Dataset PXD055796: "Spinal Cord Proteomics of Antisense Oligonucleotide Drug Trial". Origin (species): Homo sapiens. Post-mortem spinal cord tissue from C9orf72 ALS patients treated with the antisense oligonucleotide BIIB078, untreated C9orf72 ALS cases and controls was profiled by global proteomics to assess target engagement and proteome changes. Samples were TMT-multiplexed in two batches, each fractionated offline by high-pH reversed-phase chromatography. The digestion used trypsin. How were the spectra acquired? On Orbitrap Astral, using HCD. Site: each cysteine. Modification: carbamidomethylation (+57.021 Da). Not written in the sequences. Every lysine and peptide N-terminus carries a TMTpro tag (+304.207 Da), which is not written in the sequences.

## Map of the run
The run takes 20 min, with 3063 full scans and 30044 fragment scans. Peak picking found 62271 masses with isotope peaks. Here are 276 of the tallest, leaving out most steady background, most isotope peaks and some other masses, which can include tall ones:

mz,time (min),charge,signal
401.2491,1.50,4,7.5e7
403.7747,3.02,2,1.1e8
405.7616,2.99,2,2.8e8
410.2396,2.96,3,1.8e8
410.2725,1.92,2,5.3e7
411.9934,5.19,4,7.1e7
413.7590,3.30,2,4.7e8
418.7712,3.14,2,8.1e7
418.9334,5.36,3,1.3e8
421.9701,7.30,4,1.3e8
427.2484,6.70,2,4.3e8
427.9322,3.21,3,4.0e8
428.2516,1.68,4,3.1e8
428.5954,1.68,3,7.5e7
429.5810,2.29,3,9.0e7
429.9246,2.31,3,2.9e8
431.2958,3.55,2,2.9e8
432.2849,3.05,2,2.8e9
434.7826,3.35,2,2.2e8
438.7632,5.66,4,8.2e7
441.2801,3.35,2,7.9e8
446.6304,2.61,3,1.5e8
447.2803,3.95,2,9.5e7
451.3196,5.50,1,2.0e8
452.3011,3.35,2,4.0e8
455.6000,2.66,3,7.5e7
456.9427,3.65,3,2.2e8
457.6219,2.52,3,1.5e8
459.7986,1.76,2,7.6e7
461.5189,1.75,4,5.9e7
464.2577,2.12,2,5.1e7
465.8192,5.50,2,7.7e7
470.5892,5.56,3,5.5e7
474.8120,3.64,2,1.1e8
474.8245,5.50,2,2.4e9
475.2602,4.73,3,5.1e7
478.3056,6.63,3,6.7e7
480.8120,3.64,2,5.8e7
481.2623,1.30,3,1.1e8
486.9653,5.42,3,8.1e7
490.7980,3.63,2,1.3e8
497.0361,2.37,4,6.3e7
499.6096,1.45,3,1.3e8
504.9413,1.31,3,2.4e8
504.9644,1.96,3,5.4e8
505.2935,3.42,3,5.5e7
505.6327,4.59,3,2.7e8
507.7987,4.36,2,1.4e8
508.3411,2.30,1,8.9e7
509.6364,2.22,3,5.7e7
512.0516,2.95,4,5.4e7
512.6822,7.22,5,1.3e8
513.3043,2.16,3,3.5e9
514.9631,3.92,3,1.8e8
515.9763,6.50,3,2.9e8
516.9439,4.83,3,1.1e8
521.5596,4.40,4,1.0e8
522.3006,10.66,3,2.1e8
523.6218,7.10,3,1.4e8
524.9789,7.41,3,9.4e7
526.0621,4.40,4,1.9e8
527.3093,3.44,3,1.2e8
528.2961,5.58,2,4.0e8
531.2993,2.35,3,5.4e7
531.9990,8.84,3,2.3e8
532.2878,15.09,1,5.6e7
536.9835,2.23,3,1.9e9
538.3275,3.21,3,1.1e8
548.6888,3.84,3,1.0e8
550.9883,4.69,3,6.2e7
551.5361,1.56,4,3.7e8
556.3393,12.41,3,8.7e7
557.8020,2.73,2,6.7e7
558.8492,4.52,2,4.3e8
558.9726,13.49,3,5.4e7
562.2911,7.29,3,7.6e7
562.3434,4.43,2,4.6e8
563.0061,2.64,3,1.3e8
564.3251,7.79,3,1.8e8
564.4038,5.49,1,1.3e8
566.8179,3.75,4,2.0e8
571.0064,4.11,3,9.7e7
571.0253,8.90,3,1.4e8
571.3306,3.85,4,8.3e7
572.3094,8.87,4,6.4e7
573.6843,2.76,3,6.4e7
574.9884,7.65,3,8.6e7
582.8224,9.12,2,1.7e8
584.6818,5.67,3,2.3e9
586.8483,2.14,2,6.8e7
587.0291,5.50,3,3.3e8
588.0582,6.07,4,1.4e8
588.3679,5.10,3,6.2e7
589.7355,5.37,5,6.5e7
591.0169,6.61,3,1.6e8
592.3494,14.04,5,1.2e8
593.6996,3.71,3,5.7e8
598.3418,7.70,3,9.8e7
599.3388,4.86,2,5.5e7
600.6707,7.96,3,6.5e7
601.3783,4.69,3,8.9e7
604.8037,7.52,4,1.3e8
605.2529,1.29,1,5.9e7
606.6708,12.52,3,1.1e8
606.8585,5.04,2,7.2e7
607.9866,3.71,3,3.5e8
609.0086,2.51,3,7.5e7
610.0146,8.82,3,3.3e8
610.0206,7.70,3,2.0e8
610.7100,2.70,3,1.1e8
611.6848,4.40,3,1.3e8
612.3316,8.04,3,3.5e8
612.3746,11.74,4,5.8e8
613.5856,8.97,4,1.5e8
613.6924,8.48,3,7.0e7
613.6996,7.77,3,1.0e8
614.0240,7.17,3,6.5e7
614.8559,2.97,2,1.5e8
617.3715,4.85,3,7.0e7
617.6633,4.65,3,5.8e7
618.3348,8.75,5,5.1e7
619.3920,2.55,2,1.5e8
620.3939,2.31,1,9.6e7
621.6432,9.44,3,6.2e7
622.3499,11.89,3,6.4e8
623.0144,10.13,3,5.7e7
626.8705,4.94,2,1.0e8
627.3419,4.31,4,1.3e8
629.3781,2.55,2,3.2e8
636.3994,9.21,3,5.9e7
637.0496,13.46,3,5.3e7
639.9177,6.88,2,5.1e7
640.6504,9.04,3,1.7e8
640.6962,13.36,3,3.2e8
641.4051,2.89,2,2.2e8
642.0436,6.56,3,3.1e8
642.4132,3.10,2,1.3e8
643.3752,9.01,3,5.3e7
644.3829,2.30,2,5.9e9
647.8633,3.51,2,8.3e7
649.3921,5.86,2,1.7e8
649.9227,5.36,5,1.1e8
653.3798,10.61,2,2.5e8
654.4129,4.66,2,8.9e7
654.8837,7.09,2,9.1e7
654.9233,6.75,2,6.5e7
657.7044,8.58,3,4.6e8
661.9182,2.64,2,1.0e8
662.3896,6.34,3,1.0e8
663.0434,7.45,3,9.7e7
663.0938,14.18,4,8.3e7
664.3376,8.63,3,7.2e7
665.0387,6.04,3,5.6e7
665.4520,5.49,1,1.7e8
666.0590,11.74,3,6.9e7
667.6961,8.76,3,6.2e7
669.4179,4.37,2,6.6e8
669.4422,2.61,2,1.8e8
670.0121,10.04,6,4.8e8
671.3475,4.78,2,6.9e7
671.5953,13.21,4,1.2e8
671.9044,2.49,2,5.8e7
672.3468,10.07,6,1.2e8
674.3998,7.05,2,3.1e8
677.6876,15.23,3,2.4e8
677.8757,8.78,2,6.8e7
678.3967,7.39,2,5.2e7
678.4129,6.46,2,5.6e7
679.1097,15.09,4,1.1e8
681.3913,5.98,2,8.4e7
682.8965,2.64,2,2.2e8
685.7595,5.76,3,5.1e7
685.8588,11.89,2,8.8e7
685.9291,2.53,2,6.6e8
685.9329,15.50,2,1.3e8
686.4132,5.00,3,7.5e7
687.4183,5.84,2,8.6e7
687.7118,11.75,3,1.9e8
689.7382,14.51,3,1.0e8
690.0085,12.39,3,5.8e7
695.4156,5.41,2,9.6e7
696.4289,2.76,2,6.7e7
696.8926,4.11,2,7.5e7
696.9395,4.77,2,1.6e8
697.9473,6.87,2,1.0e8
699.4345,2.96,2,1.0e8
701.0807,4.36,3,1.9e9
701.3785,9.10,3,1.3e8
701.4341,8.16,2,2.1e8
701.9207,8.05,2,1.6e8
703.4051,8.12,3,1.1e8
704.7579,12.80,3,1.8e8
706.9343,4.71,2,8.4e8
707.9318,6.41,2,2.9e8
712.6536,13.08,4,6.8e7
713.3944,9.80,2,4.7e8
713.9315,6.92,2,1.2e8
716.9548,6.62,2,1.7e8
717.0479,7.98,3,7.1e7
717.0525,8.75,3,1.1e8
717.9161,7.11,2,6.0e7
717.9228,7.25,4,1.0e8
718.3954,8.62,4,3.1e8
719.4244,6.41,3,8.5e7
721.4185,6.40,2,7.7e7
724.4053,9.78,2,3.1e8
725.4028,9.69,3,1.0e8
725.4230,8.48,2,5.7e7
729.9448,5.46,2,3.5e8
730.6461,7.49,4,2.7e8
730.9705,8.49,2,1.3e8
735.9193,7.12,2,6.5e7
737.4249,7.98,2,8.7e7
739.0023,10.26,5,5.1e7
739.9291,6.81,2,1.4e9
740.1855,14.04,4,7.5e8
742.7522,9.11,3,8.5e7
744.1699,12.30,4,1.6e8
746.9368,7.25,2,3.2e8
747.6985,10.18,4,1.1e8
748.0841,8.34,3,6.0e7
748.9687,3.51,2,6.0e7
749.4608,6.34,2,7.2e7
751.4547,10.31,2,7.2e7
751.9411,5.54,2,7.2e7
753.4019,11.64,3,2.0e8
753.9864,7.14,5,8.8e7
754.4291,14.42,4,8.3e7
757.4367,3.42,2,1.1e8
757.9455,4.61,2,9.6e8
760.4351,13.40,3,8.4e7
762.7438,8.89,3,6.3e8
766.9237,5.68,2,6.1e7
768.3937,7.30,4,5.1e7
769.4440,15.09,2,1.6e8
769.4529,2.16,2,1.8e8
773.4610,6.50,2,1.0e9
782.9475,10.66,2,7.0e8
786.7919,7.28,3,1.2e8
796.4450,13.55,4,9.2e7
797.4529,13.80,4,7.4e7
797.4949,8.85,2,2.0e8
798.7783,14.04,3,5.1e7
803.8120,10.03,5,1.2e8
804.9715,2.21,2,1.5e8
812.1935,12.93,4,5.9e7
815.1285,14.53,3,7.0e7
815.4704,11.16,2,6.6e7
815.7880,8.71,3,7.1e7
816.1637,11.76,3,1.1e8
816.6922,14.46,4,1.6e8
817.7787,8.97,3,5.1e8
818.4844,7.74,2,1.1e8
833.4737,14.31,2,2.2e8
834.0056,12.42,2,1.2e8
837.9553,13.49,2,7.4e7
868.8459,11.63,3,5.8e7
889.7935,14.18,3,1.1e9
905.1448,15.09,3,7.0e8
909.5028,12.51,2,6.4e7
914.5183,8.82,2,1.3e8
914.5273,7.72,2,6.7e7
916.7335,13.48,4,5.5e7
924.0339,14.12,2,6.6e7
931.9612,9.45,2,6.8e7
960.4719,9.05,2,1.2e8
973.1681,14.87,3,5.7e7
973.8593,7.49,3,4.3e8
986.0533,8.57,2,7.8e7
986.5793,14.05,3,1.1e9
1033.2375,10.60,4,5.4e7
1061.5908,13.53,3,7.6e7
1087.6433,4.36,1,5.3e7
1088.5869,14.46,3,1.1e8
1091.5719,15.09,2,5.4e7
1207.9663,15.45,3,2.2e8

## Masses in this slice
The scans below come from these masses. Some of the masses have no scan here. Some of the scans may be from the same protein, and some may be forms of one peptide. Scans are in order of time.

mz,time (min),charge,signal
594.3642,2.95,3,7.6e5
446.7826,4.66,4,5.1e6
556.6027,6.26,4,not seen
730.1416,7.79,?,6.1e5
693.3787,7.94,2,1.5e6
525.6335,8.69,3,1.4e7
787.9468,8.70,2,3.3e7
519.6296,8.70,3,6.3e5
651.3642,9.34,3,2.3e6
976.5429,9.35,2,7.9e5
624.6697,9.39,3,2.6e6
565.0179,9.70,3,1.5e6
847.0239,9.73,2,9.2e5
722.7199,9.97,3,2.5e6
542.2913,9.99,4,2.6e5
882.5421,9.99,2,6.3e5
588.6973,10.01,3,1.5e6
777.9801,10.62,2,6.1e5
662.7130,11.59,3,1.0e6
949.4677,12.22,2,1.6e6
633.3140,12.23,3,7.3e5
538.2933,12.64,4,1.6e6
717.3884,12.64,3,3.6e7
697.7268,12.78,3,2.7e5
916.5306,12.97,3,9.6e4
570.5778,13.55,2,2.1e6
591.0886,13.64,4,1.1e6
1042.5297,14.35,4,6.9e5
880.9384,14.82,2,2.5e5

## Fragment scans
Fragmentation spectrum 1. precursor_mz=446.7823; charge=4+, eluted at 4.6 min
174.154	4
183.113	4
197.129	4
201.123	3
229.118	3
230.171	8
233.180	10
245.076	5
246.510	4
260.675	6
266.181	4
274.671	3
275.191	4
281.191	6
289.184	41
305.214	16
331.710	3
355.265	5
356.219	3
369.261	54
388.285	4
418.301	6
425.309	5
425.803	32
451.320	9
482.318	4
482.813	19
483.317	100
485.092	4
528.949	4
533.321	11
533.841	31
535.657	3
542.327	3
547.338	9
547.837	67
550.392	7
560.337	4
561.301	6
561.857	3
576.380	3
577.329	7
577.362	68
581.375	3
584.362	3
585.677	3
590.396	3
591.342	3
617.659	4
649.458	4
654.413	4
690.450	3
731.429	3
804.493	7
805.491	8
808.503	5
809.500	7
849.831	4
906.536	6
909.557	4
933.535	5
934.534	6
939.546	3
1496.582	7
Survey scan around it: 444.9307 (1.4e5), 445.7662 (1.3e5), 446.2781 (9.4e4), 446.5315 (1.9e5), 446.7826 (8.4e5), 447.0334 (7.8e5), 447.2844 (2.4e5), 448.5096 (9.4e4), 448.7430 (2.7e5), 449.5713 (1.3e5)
Fragment annotation: 201.12 int. LD-CO | 229.12 int. LD | 245.08 int. DE | 260.68 y2++ | 289.18 y3++ | 305.21 whole tag | 369.26 b1++ | 425.80 b2++ | 451.32 y1 | 483.32 b3++ | 547.84 b4++ | 560.34 y3-NH3 | 577.36 y3 | 690.45 y4
Candidate: KLDELGS(-h2o)K
Assignment confidence: very likely

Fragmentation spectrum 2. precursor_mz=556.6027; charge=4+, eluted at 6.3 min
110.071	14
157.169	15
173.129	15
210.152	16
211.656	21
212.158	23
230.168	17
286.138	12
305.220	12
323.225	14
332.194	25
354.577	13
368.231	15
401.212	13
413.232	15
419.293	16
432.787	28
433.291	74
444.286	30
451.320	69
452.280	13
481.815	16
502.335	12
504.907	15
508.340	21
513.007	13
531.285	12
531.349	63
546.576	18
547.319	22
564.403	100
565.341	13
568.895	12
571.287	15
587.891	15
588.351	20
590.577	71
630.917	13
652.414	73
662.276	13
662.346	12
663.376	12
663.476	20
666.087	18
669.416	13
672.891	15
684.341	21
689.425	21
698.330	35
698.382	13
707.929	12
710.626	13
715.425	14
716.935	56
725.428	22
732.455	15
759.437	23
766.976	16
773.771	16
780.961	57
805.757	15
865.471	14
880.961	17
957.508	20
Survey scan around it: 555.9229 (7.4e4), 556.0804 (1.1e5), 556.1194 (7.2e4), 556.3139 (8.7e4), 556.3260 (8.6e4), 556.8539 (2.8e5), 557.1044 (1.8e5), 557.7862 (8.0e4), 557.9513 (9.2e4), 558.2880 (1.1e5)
Fragment annotation: 433.29 b2++ | 451.32 y1 | 452.28 y5-NH3++ | 481.82 b3++ | 531.35 b4++ | 564.40 y2 | 587.89 b5++ | 652.41 b6++ | 663.48 y3 | 707.93 b7-H2O++ | 716.94 b7++ | 780.96 b8++
Candidate: QKPVLEEQVIK
Assignment confidence: near certain

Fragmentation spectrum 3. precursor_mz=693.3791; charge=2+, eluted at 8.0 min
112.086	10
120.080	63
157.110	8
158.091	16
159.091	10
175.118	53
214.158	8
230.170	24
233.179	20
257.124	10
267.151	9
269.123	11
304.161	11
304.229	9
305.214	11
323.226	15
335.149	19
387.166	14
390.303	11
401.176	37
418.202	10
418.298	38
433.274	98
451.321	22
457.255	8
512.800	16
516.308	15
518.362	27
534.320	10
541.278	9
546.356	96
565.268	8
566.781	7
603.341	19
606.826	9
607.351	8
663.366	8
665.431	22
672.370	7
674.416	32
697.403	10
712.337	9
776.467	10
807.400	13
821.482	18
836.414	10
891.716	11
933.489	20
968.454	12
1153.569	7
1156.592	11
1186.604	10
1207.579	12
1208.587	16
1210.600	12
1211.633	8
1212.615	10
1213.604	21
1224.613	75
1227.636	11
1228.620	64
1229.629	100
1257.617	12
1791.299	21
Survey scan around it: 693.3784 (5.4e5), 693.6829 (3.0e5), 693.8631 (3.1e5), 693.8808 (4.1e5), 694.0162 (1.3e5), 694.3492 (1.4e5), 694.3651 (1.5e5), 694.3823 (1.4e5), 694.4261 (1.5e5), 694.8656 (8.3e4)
Fragment annotation: 112.09 imm(R-NH3) | 120.08 imm(F) | 158.09 y1-NH3 | 175.12 y1 | 304.16 y2 | 305.21 whole tag | 390.30 a1 | 401.18 y3-NH3 | 418.20 y3 | 418.30 b1 | 518.36 a2 | 546.36 b2 | 565.27 y4 | 674.42 b3 | 712.34 y5 | 821.48 b4 | 968.45 y7 | 1211.63 b7
Candidate: LQQFFNER
Assignment confidence: near certain

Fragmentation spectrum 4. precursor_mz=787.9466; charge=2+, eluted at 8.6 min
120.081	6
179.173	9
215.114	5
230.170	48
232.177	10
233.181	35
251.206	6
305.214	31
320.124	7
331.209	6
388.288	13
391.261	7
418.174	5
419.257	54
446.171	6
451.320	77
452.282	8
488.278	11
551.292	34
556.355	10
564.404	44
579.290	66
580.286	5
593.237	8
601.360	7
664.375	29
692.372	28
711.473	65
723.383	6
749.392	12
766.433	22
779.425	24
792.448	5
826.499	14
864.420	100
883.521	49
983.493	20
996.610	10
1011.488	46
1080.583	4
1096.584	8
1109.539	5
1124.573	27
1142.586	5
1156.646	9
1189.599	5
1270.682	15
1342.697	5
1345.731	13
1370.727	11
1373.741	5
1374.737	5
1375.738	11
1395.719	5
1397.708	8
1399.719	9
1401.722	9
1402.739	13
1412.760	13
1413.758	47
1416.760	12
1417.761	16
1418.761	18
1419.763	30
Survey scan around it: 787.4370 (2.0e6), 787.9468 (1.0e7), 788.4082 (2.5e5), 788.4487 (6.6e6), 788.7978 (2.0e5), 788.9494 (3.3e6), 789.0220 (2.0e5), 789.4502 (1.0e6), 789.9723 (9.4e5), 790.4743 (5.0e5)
Fragment annotation: 120.08 imm(F) | 305.21 whole tag | 320.12 int. GDF | 391.26 a1 | 419.26 b1 | 446.17 int. CIGD | 451.32 y1 | 551.29 a2 | 564.40 y2 | 579.29 b2 | 664.38 a3 | 692.37 b3 | 711.47 y3 | 749.39 b4 | 826.50 y4 | 864.42 b5 | 883.52 y5 | 983.49 a6 | 996.61 y6 | 1011.49 b6 | 1096.58 a7 | 1124.57 b7 | 1156.65 y7
Candidate: NCIGDFLK
Assignment confidence: near certain

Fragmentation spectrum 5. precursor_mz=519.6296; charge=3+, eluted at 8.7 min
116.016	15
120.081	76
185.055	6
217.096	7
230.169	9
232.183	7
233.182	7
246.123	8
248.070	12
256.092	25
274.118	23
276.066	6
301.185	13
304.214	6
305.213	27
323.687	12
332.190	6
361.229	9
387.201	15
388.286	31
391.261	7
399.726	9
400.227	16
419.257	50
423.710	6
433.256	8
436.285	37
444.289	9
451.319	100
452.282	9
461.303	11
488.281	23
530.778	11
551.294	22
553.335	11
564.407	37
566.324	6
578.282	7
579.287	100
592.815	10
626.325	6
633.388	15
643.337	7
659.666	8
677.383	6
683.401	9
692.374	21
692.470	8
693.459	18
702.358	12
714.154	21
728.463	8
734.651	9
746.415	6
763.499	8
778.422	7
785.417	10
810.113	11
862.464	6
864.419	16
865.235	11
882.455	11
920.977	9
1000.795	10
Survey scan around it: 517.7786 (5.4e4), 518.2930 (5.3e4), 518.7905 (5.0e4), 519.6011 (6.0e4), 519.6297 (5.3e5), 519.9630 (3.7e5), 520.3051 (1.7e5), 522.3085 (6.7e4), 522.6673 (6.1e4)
Fragment annotation: no ion series assigned
Candidate: unidentified

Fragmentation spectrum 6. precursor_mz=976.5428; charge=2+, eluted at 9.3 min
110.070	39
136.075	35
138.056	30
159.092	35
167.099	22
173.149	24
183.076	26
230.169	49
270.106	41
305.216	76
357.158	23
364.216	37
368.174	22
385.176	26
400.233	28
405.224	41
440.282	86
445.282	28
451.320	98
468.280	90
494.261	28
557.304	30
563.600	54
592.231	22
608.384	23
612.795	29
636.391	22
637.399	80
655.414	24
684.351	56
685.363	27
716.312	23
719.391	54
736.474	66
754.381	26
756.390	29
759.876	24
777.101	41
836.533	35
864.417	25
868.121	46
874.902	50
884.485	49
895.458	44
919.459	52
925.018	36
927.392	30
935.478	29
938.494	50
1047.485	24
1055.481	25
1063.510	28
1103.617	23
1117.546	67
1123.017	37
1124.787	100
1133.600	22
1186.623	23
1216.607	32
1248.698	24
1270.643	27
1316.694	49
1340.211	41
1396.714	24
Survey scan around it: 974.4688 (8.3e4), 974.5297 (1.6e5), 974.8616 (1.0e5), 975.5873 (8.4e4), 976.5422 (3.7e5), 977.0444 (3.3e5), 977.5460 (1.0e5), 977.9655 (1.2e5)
Fragment annotation: 136.08 imm(Y) | 159.09 imm(W) | 305.22 whole tag | 440.28 a1 | 445.28 y5-NH3++ | 451.32 y1 | 468.28 b1 | 637.40 y2 | 684.35 b3 | 736.47 y3 | 1117.55 b7 | 1216.61 b8
Candidate: YESAYQAVVWK
Assignment confidence: near certain

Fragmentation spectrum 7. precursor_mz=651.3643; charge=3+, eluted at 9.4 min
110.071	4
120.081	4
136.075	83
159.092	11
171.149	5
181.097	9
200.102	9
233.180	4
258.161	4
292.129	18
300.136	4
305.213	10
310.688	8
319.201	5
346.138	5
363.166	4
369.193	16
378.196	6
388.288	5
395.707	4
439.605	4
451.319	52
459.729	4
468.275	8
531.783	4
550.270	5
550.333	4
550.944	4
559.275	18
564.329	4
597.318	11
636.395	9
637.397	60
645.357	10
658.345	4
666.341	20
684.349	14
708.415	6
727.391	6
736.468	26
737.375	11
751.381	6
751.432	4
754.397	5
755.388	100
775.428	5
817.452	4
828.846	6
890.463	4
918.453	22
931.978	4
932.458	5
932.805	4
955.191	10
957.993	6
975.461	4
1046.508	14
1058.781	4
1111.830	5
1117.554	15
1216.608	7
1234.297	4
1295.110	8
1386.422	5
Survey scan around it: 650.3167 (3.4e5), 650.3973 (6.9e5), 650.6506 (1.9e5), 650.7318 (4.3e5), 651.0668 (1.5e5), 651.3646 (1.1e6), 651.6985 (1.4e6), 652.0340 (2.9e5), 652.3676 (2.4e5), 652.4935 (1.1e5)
Same neutral mass as scan 6, in a different charge state and at about the same time. Shared peaks include scan 6's b1, b3, b7, b8, y1, y2 and y3.
Fragment annotation: 136.08 imm(Y) | 159.09 imm(W) | 200.10 int. QA | 292.13 int. YQ | 305.21 whole tag | 310.69 y2-NH3++ | 319.20 y2++ | 363.17 int. AYQ | 451.32 y1 | 468.28 b1 | 597.32 b2 | 637.40 y2 | 645.36 prec-H2O+++ | 666.34 b3-H2O | 684.35 b3 | 727.39 a4 | 736.47 y3 | 737.38 b4-H2O | 755.39 b4 | 918.45 b5 | 1046.51 b6 | 1117.55 b7 | 1216.61 b8
Candidate: YESAYQAVVWK
Assignment confidence: near certain

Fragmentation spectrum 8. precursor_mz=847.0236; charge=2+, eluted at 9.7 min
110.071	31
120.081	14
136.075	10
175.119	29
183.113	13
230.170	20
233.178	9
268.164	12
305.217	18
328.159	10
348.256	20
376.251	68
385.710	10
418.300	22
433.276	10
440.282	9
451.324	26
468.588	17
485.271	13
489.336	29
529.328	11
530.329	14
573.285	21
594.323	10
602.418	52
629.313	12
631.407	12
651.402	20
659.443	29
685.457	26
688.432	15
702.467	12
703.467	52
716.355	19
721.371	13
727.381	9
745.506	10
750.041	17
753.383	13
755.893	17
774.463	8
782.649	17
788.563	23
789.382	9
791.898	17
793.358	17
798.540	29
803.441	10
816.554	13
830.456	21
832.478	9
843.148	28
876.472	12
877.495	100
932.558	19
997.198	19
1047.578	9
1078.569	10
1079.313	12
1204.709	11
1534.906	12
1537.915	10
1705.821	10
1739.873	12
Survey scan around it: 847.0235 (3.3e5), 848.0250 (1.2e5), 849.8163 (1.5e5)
Fragment annotation: 348.26 a1 | 376.25 b1 | 451.32 y1 | 489.34 b2 | 602.42 b3 | 651.40 y3 | 685.46 b4-H2O | 703.47 b4 | 798.54 b5-H2O | 816.55 b5 | 877.50 y5 | 1204.71 y8
Candidate: ALLTIPEAEK
Assignment confidence: near certain

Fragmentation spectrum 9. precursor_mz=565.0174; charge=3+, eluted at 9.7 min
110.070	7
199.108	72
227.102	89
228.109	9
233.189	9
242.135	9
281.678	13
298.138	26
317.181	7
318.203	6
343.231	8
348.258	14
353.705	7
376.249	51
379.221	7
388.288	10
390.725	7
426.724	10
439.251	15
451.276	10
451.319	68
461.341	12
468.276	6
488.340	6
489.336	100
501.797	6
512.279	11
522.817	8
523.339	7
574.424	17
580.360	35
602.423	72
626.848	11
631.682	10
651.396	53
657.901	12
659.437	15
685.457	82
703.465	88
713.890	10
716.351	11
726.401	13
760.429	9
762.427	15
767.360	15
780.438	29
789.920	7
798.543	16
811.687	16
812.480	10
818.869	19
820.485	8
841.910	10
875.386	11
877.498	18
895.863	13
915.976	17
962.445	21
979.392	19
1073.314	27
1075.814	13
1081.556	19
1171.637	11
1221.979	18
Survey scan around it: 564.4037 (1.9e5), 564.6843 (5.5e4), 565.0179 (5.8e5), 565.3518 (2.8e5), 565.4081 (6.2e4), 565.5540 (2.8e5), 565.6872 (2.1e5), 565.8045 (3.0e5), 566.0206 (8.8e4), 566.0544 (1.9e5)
Same neutral mass as scan 8, in a different charge state and at about the same time. Recurring here: that scan's b1, b2, b3, b4, y1, y3 and y5.
Fragment annotation: 199.11 int. PE-CO | 227.10 int. PE | 281.68 y2-H2O++ | 298.14 int. PEA | 348.26 a1 | 376.25 b1 | 390.73 y4++ | 439.25 y5++ | 451.32 y1 | 461.34 a2 | 489.34 b2 | 574.42 a3 | 580.36 y2 | 602.42 b3 | 651.40 y3 | 685.46 b4-H2O | 703.47 b4 | 762.43 y4-H2O | 780.44 y4 | 798.54 b5-H2O | 877.50 y5
Candidate: ALLTIPEAEK
Assignment confidence: near certain

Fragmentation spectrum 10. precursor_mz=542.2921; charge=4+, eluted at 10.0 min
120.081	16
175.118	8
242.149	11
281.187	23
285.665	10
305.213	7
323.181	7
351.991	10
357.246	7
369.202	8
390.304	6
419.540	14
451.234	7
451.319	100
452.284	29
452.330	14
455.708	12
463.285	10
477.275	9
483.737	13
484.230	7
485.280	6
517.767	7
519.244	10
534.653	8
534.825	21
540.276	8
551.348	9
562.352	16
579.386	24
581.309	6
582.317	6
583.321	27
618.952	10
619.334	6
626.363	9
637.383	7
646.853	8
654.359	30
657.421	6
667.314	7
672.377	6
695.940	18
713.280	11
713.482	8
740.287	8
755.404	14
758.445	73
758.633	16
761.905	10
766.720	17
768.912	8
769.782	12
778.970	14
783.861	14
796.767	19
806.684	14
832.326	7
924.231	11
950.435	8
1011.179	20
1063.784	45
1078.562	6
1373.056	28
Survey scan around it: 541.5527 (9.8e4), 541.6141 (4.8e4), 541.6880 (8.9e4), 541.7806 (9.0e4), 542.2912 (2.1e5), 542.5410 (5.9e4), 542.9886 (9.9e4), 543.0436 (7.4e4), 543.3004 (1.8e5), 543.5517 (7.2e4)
Fragment annotation: 120.08 imm(F) | 305.21 whole tag | 451.32 y1 | 452.28 b1 | 562.35 y2-NH3 | 579.39 y2 | 583.32 b2 | 626.36 a3 | 654.36 b3 | 755.40 b4
Candidate: FMATNDLM(ox)TELQK
Assignment confidence: near certain

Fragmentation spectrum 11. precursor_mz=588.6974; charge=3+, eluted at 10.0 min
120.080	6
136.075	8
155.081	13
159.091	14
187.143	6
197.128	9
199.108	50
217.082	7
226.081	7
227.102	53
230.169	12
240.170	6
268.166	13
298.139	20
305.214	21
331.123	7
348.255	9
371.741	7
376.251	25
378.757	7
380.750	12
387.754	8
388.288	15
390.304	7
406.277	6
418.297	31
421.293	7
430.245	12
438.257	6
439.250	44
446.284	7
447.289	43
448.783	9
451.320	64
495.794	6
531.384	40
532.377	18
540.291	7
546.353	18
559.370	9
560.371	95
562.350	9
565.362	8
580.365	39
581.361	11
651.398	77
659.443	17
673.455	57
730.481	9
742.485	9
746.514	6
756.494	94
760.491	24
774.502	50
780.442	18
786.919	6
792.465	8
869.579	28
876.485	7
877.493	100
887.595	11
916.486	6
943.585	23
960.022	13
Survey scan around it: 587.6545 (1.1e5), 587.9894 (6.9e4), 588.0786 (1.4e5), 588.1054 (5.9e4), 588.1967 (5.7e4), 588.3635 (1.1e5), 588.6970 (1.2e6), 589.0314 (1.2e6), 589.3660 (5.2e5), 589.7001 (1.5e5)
Against scan 8, the neutral mass is about 71.04 Da heavier. Shared peaks include scan 8's b1, y1, y3 and y5. Shifted by that mass: scan 8's b2 to 560.37 (b3 here), b3 to 673.46 (b4 here), b4 to 774.50 (b5 here), b5 to 887.60 (b6 here).
Fragment annotation: 199.11 int. PE-CO | 227.10 int. PE | 298.14 int. PEA | 305.21 whole tag | 348.26 a1 | 376.25 b1 | 430.25 y5-H2O++ | 439.25 y5++ | 447.29 b2 | 451.32 y1 | 495.79 y6++ | 532.38 a3 | 560.37 b3 | 562.35 y2-H2O | 580.37 y2 | 651.40 y3 | 673.46 b4 | 746.51 a5 | 756.49 b5-H2O | 774.50 b5 | 780.44 y4 | 869.58 b6-H2O | 877.49 y5 | 887.60 b6
Candidate: AALLTIPEAEK
Assignment confidence: near certain

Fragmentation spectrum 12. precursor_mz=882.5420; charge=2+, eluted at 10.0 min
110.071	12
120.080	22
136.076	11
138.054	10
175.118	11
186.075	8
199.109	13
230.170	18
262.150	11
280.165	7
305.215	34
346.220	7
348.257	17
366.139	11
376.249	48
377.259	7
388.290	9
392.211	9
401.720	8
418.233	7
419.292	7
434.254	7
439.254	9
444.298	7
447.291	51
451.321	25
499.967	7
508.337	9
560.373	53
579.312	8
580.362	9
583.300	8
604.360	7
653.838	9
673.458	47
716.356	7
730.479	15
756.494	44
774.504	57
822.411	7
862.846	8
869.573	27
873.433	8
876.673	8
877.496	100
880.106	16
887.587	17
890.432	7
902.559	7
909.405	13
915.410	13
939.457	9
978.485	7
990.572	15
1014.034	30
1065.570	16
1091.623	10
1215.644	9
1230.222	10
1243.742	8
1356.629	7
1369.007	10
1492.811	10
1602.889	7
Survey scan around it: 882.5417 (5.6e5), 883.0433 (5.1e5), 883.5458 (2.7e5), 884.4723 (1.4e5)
Same neutral mass as scan 11, at another charge and at about the same time. Shared peaks include scan 11's b3, b4, b5, b6, y1, y2, y5 and y5++.
Fragment annotation: 305.22 whole tag | 348.26 a1 | 376.25 b1 | 419.29 a2 | 439.25 y5++ | 447.29 b2 | 451.32 y1 | 560.37 b3 | 580.36 y2 | 673.46 b4 | 756.49 b5-H2O | 774.50 b5 | 869.57 b6-H2O | 877.50 y5 | 887.59 b6 | 990.57 y6 | 1091.62 y7
Candidate: AALLTIPEAEK
Assignment confidence: near certain

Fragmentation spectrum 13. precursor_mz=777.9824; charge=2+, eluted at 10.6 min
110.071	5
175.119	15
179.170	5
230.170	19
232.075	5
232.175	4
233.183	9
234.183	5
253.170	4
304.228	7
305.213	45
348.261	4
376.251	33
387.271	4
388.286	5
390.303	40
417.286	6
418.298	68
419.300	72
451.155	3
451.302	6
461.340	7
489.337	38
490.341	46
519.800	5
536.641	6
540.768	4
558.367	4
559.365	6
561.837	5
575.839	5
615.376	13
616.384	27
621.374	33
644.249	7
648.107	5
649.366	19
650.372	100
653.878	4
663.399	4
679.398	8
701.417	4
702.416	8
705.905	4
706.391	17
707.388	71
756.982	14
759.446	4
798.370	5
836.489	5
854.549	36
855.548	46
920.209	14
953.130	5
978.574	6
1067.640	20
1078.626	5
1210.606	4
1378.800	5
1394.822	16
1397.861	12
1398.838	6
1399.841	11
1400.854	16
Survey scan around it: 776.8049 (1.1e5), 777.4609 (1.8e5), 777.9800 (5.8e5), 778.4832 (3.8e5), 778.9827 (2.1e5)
Fragment annotation: 175.12 y1 | 305.21 whole tag | 348.26 a1 | 376.25 b1 | 387.27 y3 | 461.34 a2 | 489.34 b2 | 701.42 b4 | 854.55 y8
Candidate: ALPDGPVTIVIR
Assignment confidence: very likely

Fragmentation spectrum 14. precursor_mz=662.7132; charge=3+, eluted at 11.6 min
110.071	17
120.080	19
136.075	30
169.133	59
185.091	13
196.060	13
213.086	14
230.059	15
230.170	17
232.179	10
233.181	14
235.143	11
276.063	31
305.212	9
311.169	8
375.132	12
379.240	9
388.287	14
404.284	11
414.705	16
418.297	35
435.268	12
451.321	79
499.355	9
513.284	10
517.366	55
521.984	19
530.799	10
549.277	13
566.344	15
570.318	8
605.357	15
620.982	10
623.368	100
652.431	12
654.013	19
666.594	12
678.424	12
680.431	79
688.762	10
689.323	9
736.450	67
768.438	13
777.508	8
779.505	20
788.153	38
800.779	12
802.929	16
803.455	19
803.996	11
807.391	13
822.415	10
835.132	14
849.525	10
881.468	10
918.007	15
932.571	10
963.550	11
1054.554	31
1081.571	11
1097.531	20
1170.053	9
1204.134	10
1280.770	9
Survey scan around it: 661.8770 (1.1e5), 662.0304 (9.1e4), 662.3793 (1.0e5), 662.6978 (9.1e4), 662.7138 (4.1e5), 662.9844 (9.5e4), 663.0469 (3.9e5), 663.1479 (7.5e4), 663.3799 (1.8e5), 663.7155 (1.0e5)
Fragment annotation: 136.08 imm(Y) | 185.09 int. DP-CO | 213.09 int. DP | 276.06 int. CD | 305.21 whole tag | 375.13 int. VCD | 418.30 b1 | 451.32 y1 | 499.36 b2-H2O | 517.37 b2 | 566.34 y2 | 605.36 y3-H2O | 623.37 y3 | 652.43 a3 | 680.43 b3 | 736.45 y4 | 779.51 b4 | 932.57 y6 | 1054.55 b6
Candidate: LVYVCDPVLGDK
Assignment confidence: near certain

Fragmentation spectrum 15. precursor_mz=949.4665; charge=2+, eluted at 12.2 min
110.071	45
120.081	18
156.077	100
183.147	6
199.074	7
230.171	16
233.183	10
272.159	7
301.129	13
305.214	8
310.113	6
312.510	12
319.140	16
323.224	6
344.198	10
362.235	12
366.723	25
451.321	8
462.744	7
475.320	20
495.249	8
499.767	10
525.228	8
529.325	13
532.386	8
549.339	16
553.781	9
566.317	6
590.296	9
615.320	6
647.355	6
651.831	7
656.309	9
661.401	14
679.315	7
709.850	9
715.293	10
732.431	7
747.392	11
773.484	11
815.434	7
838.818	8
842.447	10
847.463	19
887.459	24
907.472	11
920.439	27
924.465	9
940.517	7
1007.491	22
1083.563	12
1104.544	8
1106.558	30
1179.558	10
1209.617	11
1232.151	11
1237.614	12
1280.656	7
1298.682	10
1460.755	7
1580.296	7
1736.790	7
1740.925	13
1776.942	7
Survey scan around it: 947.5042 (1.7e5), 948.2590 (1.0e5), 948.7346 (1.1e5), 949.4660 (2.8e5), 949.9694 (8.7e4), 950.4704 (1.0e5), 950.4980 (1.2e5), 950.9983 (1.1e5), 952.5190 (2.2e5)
Fragment annotation: 110.07 imm(H) | 156.08 y1 | 272.16 int. TGL | 301.13 y2-H2O | 305.21 whole tag | 319.14 y2 | 362.24 b1 | 475.32 b2 | 590.30 y5 | 661.40 b3 | 732.43 b4 | 847.46 b5 | 1007.49 b6 | 1106.56 b7 | 1237.61 b8
Candidate: GLWADCVMATGLYH
Assignment confidence: near certain

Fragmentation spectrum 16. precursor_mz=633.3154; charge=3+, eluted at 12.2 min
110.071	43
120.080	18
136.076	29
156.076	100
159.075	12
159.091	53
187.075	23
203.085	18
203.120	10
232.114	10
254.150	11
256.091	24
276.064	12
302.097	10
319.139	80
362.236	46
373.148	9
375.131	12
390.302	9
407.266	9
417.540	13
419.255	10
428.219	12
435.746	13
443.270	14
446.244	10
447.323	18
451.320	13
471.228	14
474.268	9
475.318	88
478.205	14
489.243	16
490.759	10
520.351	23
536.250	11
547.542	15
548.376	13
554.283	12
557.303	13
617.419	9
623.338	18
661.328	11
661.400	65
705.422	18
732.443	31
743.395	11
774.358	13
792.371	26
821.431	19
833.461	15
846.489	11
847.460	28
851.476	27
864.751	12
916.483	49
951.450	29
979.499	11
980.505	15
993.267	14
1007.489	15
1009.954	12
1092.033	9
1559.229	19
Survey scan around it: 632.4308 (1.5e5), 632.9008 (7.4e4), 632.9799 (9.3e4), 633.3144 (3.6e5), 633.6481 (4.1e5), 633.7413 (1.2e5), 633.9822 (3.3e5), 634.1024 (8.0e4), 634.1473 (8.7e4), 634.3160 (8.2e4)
The same neutral mass as scan 15, at another charge and at about the same time. The peaks in common include that scan's b1, b2, b3, b5, b6, y1 and y2.
Fragment annotation: 110.07 imm(H) | 136.08 imm(Y) | 156.08 y1 | 159.08 int. TG | 159.09 imm(W) | 203.09 int. MA | 276.06 int. DC | 319.14 y2 | 362.24 b1 | 373.15 int. WAD | 375.13 int. DCV | 447.32 a2 | 475.32 b2 | 489.24 y4 | 661.33 y6 | 661.40 b3 | 774.36 y7-H2O | 792.37 y7 | 847.46 b5 | 979.50 a6 | 1007.49 b6
Candidate: GLWADCVMATGLYH
Assignment confidence: near certain

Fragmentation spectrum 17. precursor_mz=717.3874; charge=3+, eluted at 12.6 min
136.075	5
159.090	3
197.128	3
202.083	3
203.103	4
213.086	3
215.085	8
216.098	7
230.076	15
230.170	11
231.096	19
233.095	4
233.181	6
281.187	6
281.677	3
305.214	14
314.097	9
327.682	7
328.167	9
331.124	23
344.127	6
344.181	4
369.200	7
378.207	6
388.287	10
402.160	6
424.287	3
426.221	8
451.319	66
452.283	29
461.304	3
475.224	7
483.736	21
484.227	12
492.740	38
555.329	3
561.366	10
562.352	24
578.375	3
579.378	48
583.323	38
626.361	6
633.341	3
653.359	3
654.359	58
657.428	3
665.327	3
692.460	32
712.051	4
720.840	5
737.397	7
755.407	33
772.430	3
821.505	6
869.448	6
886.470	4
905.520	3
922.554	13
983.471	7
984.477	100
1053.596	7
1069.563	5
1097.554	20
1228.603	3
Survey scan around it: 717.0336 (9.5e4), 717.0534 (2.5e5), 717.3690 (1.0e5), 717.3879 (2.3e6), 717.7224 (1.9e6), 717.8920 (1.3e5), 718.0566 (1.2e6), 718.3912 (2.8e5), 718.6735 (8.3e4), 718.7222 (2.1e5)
Relative to scan 10, this peptide measures about 16.00 Da lighter. Recurring here: scan 10's b1, b2, b3, b4, y1 and y2.
Fragment annotation: 202.08 int. ND-CO | 203.10 int. TE-CO | 213.09 int. TE-H2O | 215.09 int. MT-H2O | 216.10 int. TN | 230.08 int. ND | 231.10 int. TE | 233.10 int. MT | 281.68 y2-NH3++ | 305.21 whole tag | 331.12 int. TND | 344.18 int. TEL | 402.16 int. ATND | 424.29 a1 | 451.32 y1 | 452.28 b1 | 475.22 int. LMTE | 555.33 a2 | 561.37 y2-H2O | 562.35 y2-NH3 | 579.38 y2 | 583.32 b2 | 626.36 a3 | 654.36 b3 | 692.46 y3 | 737.40 b4-H2O | 755.41 b4 | 821.51 y4 | 869.45 b5 | 905.52 y5-NH3 | 922.55 y5 | 984.48 b6 | 1053.60 y6 | 1069.56 a7 | 1097.55 b7 | 1228.60 b8
Candidate: FMATNDLMTELQK
Assignment confidence: near certain

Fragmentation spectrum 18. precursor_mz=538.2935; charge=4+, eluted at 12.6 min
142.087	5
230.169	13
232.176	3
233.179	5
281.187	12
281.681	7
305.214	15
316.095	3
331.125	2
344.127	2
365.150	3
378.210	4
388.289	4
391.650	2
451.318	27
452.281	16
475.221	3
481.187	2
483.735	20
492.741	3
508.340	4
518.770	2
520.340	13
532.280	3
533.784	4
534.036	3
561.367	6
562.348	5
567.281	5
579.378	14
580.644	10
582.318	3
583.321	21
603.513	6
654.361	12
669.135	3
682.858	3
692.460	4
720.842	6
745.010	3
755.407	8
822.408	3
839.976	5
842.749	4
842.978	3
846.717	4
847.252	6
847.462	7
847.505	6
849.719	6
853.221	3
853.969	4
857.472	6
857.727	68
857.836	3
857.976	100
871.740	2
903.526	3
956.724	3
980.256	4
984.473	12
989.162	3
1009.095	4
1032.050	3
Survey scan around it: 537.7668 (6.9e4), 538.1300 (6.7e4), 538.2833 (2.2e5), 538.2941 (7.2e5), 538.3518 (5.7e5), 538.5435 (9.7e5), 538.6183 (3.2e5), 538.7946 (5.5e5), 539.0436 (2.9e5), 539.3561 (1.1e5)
Same neutral mass as scan 17, at another charge and at about the same time. Recurring here: scan 17's b1, b2, b3, b4, b6, y1, y2 and y3.
Fragment annotation: 281.68 y2-NH3++ | 305.21 whole tag | 331.13 int. TND | 451.32 y1 | 452.28 b1 | 475.22 int. LMTE | 533.78 prec-H2O++++ | 534.04 prec-NH3++++ | 561.37 y2-H2O | 562.35 y2-NH3 | 579.38 y2 | 583.32 b2 | 654.36 b3 | 692.46 y3 | 755.41 b4 | 984.47 b6
Candidate: FMATNDLMTELQK
Assignment confidence: near certain

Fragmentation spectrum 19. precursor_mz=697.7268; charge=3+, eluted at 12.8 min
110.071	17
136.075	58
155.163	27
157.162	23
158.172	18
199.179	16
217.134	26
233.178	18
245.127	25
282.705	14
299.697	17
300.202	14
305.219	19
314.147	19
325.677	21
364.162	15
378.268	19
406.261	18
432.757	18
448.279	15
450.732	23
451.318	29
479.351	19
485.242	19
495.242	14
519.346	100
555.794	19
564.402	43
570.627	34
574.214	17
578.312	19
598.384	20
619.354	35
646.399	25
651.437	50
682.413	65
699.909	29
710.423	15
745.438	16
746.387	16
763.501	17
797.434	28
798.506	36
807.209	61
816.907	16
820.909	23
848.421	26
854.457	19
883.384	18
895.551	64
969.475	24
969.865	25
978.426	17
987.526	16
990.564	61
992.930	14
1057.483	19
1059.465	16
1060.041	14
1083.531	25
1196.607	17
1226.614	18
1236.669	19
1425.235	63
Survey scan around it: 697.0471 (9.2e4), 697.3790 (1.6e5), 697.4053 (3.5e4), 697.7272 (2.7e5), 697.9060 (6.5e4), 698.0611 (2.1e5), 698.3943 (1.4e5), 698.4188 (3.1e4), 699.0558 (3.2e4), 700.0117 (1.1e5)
Fragment annotation: 136.08 imm(Y) | 282.71 y2++ | 378.27 a1 | 406.26 b1 | 448.28 y5++ | 451.32 y1 | 519.35 b2 | 564.40 y2 | 619.35 y8++ | 651.44 y3 | 682.41 b3 | 797.43 b4 | 798.51 y4 | 854.46 b5 | 895.55 y5 | 969.48 b6 | 1083.53 b7 | 1196.61 b8
Candidate: TLYN(deam)GDNLPFSLK
Assignment confidence: near certain

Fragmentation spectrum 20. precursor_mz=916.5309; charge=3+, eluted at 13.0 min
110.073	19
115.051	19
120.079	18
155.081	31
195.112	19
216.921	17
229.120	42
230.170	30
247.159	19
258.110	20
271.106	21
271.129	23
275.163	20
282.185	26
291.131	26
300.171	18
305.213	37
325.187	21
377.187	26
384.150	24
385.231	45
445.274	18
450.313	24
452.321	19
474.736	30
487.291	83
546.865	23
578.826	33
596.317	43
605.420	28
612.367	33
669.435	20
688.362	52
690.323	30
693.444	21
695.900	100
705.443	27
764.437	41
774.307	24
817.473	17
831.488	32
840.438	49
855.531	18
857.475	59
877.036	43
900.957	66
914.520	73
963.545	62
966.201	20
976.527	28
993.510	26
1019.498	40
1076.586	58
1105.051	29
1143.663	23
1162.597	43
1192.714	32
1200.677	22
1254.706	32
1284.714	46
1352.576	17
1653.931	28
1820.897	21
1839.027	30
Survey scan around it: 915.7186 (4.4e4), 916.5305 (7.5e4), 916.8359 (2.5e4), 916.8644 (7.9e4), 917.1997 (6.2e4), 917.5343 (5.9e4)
Fragment annotation: 120.08 imm(F) | 305.21 whole tag | 693.44 y3 | 695.90 b7-H2O++ | 857.48 b10++ | 963.55 b12++ | 1192.71 y8 | 1653.93 y12
Candidate: KQNDQVSFASLVEELK
Assignment confidence: long shot

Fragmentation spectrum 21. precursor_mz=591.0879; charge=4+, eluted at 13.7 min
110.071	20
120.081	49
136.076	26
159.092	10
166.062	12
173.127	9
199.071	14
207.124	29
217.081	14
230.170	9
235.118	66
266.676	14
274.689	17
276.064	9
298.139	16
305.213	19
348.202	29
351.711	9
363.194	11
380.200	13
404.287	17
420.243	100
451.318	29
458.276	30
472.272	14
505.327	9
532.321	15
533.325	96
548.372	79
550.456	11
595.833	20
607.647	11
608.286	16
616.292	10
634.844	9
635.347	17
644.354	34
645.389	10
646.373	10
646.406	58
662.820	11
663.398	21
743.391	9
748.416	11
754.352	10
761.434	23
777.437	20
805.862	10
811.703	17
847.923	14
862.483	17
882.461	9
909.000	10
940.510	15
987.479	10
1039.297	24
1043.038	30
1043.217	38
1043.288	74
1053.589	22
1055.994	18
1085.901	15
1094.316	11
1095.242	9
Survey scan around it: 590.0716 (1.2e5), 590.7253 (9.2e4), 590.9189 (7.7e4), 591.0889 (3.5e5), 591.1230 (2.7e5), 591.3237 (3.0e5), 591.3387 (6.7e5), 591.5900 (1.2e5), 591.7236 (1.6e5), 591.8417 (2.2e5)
Fragment annotation: 110.07 imm(H) | 136.08 imm(Y) | 305.21 whole tag | 348.20 int. LPH | 420.24 b1 | 451.32 y1 | 505.33 a2 | 533.33 b2 | 595.83 y7++ | 635.35 y8-H2O++ | 644.35 y8++ | 645.39 y3-H2O | 646.37 y3-NH3 | 646.41 b3 | 663.40 y3 | 754.35 int. PHLYNE | 761.43 b4 | 777.44 y4 | 862.48 b5 | 940.51 y5 | 1053.59 y6
Candidate: DLLDTVLPHLYNET(-h2o)K
Assignment confidence: toss-up
Other contenders: DLLDTVLPHLYNE(-h2o)TK (long shot)
Too few site-determining ions to place the modification firmly.

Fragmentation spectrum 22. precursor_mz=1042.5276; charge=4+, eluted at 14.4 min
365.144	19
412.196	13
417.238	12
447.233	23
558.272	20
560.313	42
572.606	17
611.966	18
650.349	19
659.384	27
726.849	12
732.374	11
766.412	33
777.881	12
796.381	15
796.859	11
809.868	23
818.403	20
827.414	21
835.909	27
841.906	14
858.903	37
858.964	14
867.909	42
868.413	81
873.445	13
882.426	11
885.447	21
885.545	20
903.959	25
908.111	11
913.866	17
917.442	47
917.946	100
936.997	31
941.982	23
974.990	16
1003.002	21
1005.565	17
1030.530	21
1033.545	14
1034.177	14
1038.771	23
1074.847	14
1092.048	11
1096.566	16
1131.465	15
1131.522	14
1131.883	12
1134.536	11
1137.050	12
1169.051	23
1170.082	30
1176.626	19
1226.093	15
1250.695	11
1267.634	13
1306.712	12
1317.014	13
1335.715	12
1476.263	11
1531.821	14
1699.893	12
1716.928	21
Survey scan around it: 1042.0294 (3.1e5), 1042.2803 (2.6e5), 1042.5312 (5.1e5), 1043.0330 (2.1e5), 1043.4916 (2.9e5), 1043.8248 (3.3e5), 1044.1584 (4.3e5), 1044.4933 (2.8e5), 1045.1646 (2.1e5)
Fragment annotation: 365.14 int. SNY | 447.23 y4 | 560.31 y5 | 650.35 b3 | 659.38 y6 | 766.41 y14++ | 858.90 b13-H2O++ | 867.91 b13++ | 868.41 b13++ isotope | 885.55 y8 | 917.44 b14++ | 917.95 b14++ isotope | 1169.05 b19++ | 1306.71 y12 | 1531.82 y14
Candidate: VMDM(ox)LHSMGPDTVVITSSDLPSPQGSNYLIVLGSQR via the M+2 peak
Assignment confidence: toss-up
Other contenders: VMDMLHSM(ox)GPDTVVITSSDLPSPQGSNYLIVLGSQR via the M+2 peak (long shot)
Too few site-determining ions to place the modification firmly.

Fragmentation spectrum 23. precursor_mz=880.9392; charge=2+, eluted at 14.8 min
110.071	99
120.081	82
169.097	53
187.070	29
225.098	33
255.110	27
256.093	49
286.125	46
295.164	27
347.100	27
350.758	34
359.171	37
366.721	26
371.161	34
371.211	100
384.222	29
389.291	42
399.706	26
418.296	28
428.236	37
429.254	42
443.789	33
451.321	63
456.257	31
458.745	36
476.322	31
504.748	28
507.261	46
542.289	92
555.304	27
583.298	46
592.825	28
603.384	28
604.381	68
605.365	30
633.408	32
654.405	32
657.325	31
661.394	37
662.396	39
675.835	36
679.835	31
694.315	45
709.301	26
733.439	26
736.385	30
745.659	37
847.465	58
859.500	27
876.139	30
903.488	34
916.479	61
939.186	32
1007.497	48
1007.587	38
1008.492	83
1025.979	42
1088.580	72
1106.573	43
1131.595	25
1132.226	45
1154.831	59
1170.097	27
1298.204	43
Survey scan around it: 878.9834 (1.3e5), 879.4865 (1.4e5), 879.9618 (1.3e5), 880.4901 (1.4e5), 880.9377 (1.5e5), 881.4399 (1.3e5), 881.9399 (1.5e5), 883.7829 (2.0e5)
Relative to scan 15, the neutral mass is about 137.05 Da lighter. Recurring here: that scan's b3, b5, b6 and b7.
Fragment annotation: 295.16 y2 | 633.41 a3 | 661.39 b3 | 847.47 b5 | 1007.50 b6 | 1106.57 b7
Candidate: GLWADCVMATGLY
Assignment confidence: toss-up

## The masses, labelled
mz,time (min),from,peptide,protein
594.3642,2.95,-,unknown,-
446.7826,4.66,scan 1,KLDELGS(-h2o)K,CLDN11
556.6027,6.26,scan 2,QKPVLEEQVIK,KTN1
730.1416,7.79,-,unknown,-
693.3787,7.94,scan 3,LQQFFNER,MYO6
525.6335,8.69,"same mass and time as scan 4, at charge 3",NCIGDFLK,CAND1
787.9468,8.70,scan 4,NCIGDFLK,CAND1
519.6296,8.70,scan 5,unknown,-
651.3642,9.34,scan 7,YESAYQAVVWK,STON1
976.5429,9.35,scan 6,YESAYQAVVWK,STON1
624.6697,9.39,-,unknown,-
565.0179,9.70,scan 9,ALLTIPEAEK,CAND1
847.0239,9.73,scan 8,ALLTIPEAEK,CAND1
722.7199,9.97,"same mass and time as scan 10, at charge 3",FMATNDLM(ox)TELQK,CAND1
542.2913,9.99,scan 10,FMATNDLM(ox)TELQK,CAND1
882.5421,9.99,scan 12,AALLTIPEAEK,CAND1
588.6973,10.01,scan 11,AALLTIPEAEK,CAND1
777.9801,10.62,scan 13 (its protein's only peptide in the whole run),ALPDGPVTIVIR,IL16 (rests on one peptide)
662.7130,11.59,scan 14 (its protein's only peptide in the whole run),LVYVCDPVLGDK,PDXK (rests on one peptide)
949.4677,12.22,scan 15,GLWADCVMATGLYH,CLDN11
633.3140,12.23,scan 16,GLWADCVMATGLYH,CLDN11
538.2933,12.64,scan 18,FMATNDLMTELQK,CAND1
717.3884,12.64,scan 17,FMATNDLMTELQK,CAND1
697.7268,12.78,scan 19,TLYN(deam)GDNLPFSLK,STON1
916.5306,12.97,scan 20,KQNDQVSFASLVEELK (only a guess),"KTN1, if the peptide is right"
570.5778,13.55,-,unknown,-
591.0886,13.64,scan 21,DLLDTVLPHLYNET(-h2o)K (site uncertain),CAND1
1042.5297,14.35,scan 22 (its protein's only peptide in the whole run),VMDM(ox)LHSMGPDTVVITSSDLPSPQGSNYLIVLGSQR via the M+2 peak (site uncertain),PDXK (rests on one peptide)
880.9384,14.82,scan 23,GLWADCVMATGLY (uncertain),"CLDN11, if the peptide is right"

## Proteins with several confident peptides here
- Scans 1, 15 and 16: 2 peptides of Claudin-11 (CLDN11, O75508). These scans cover residues 43-64 of its 207 residues. Scan 23 may belong here too.
- Scans 4, 8, 9, 10, 11, 12, 17, 18 and 21: 5 peptides of Cullin-associated NEDD8-dissociated protein 1 (CAND1, Q86VP6). These scans cover residues 24-36, 1006-1013, 1043-1057 and 1181-1191 of its 1230 residues.
- Scans 6, 7 and 19: 2 peptides of Stonin-1 (STON1, Q9Y6Q2). These scans cover residues 519-531 and 624-634 of its 735 residues.
- Scans 14 and 22: 2 peptides of Pyridoxal kinase (PDXK, O00764). These scans cover residues 108-119 and 171-206 of its 312 residues.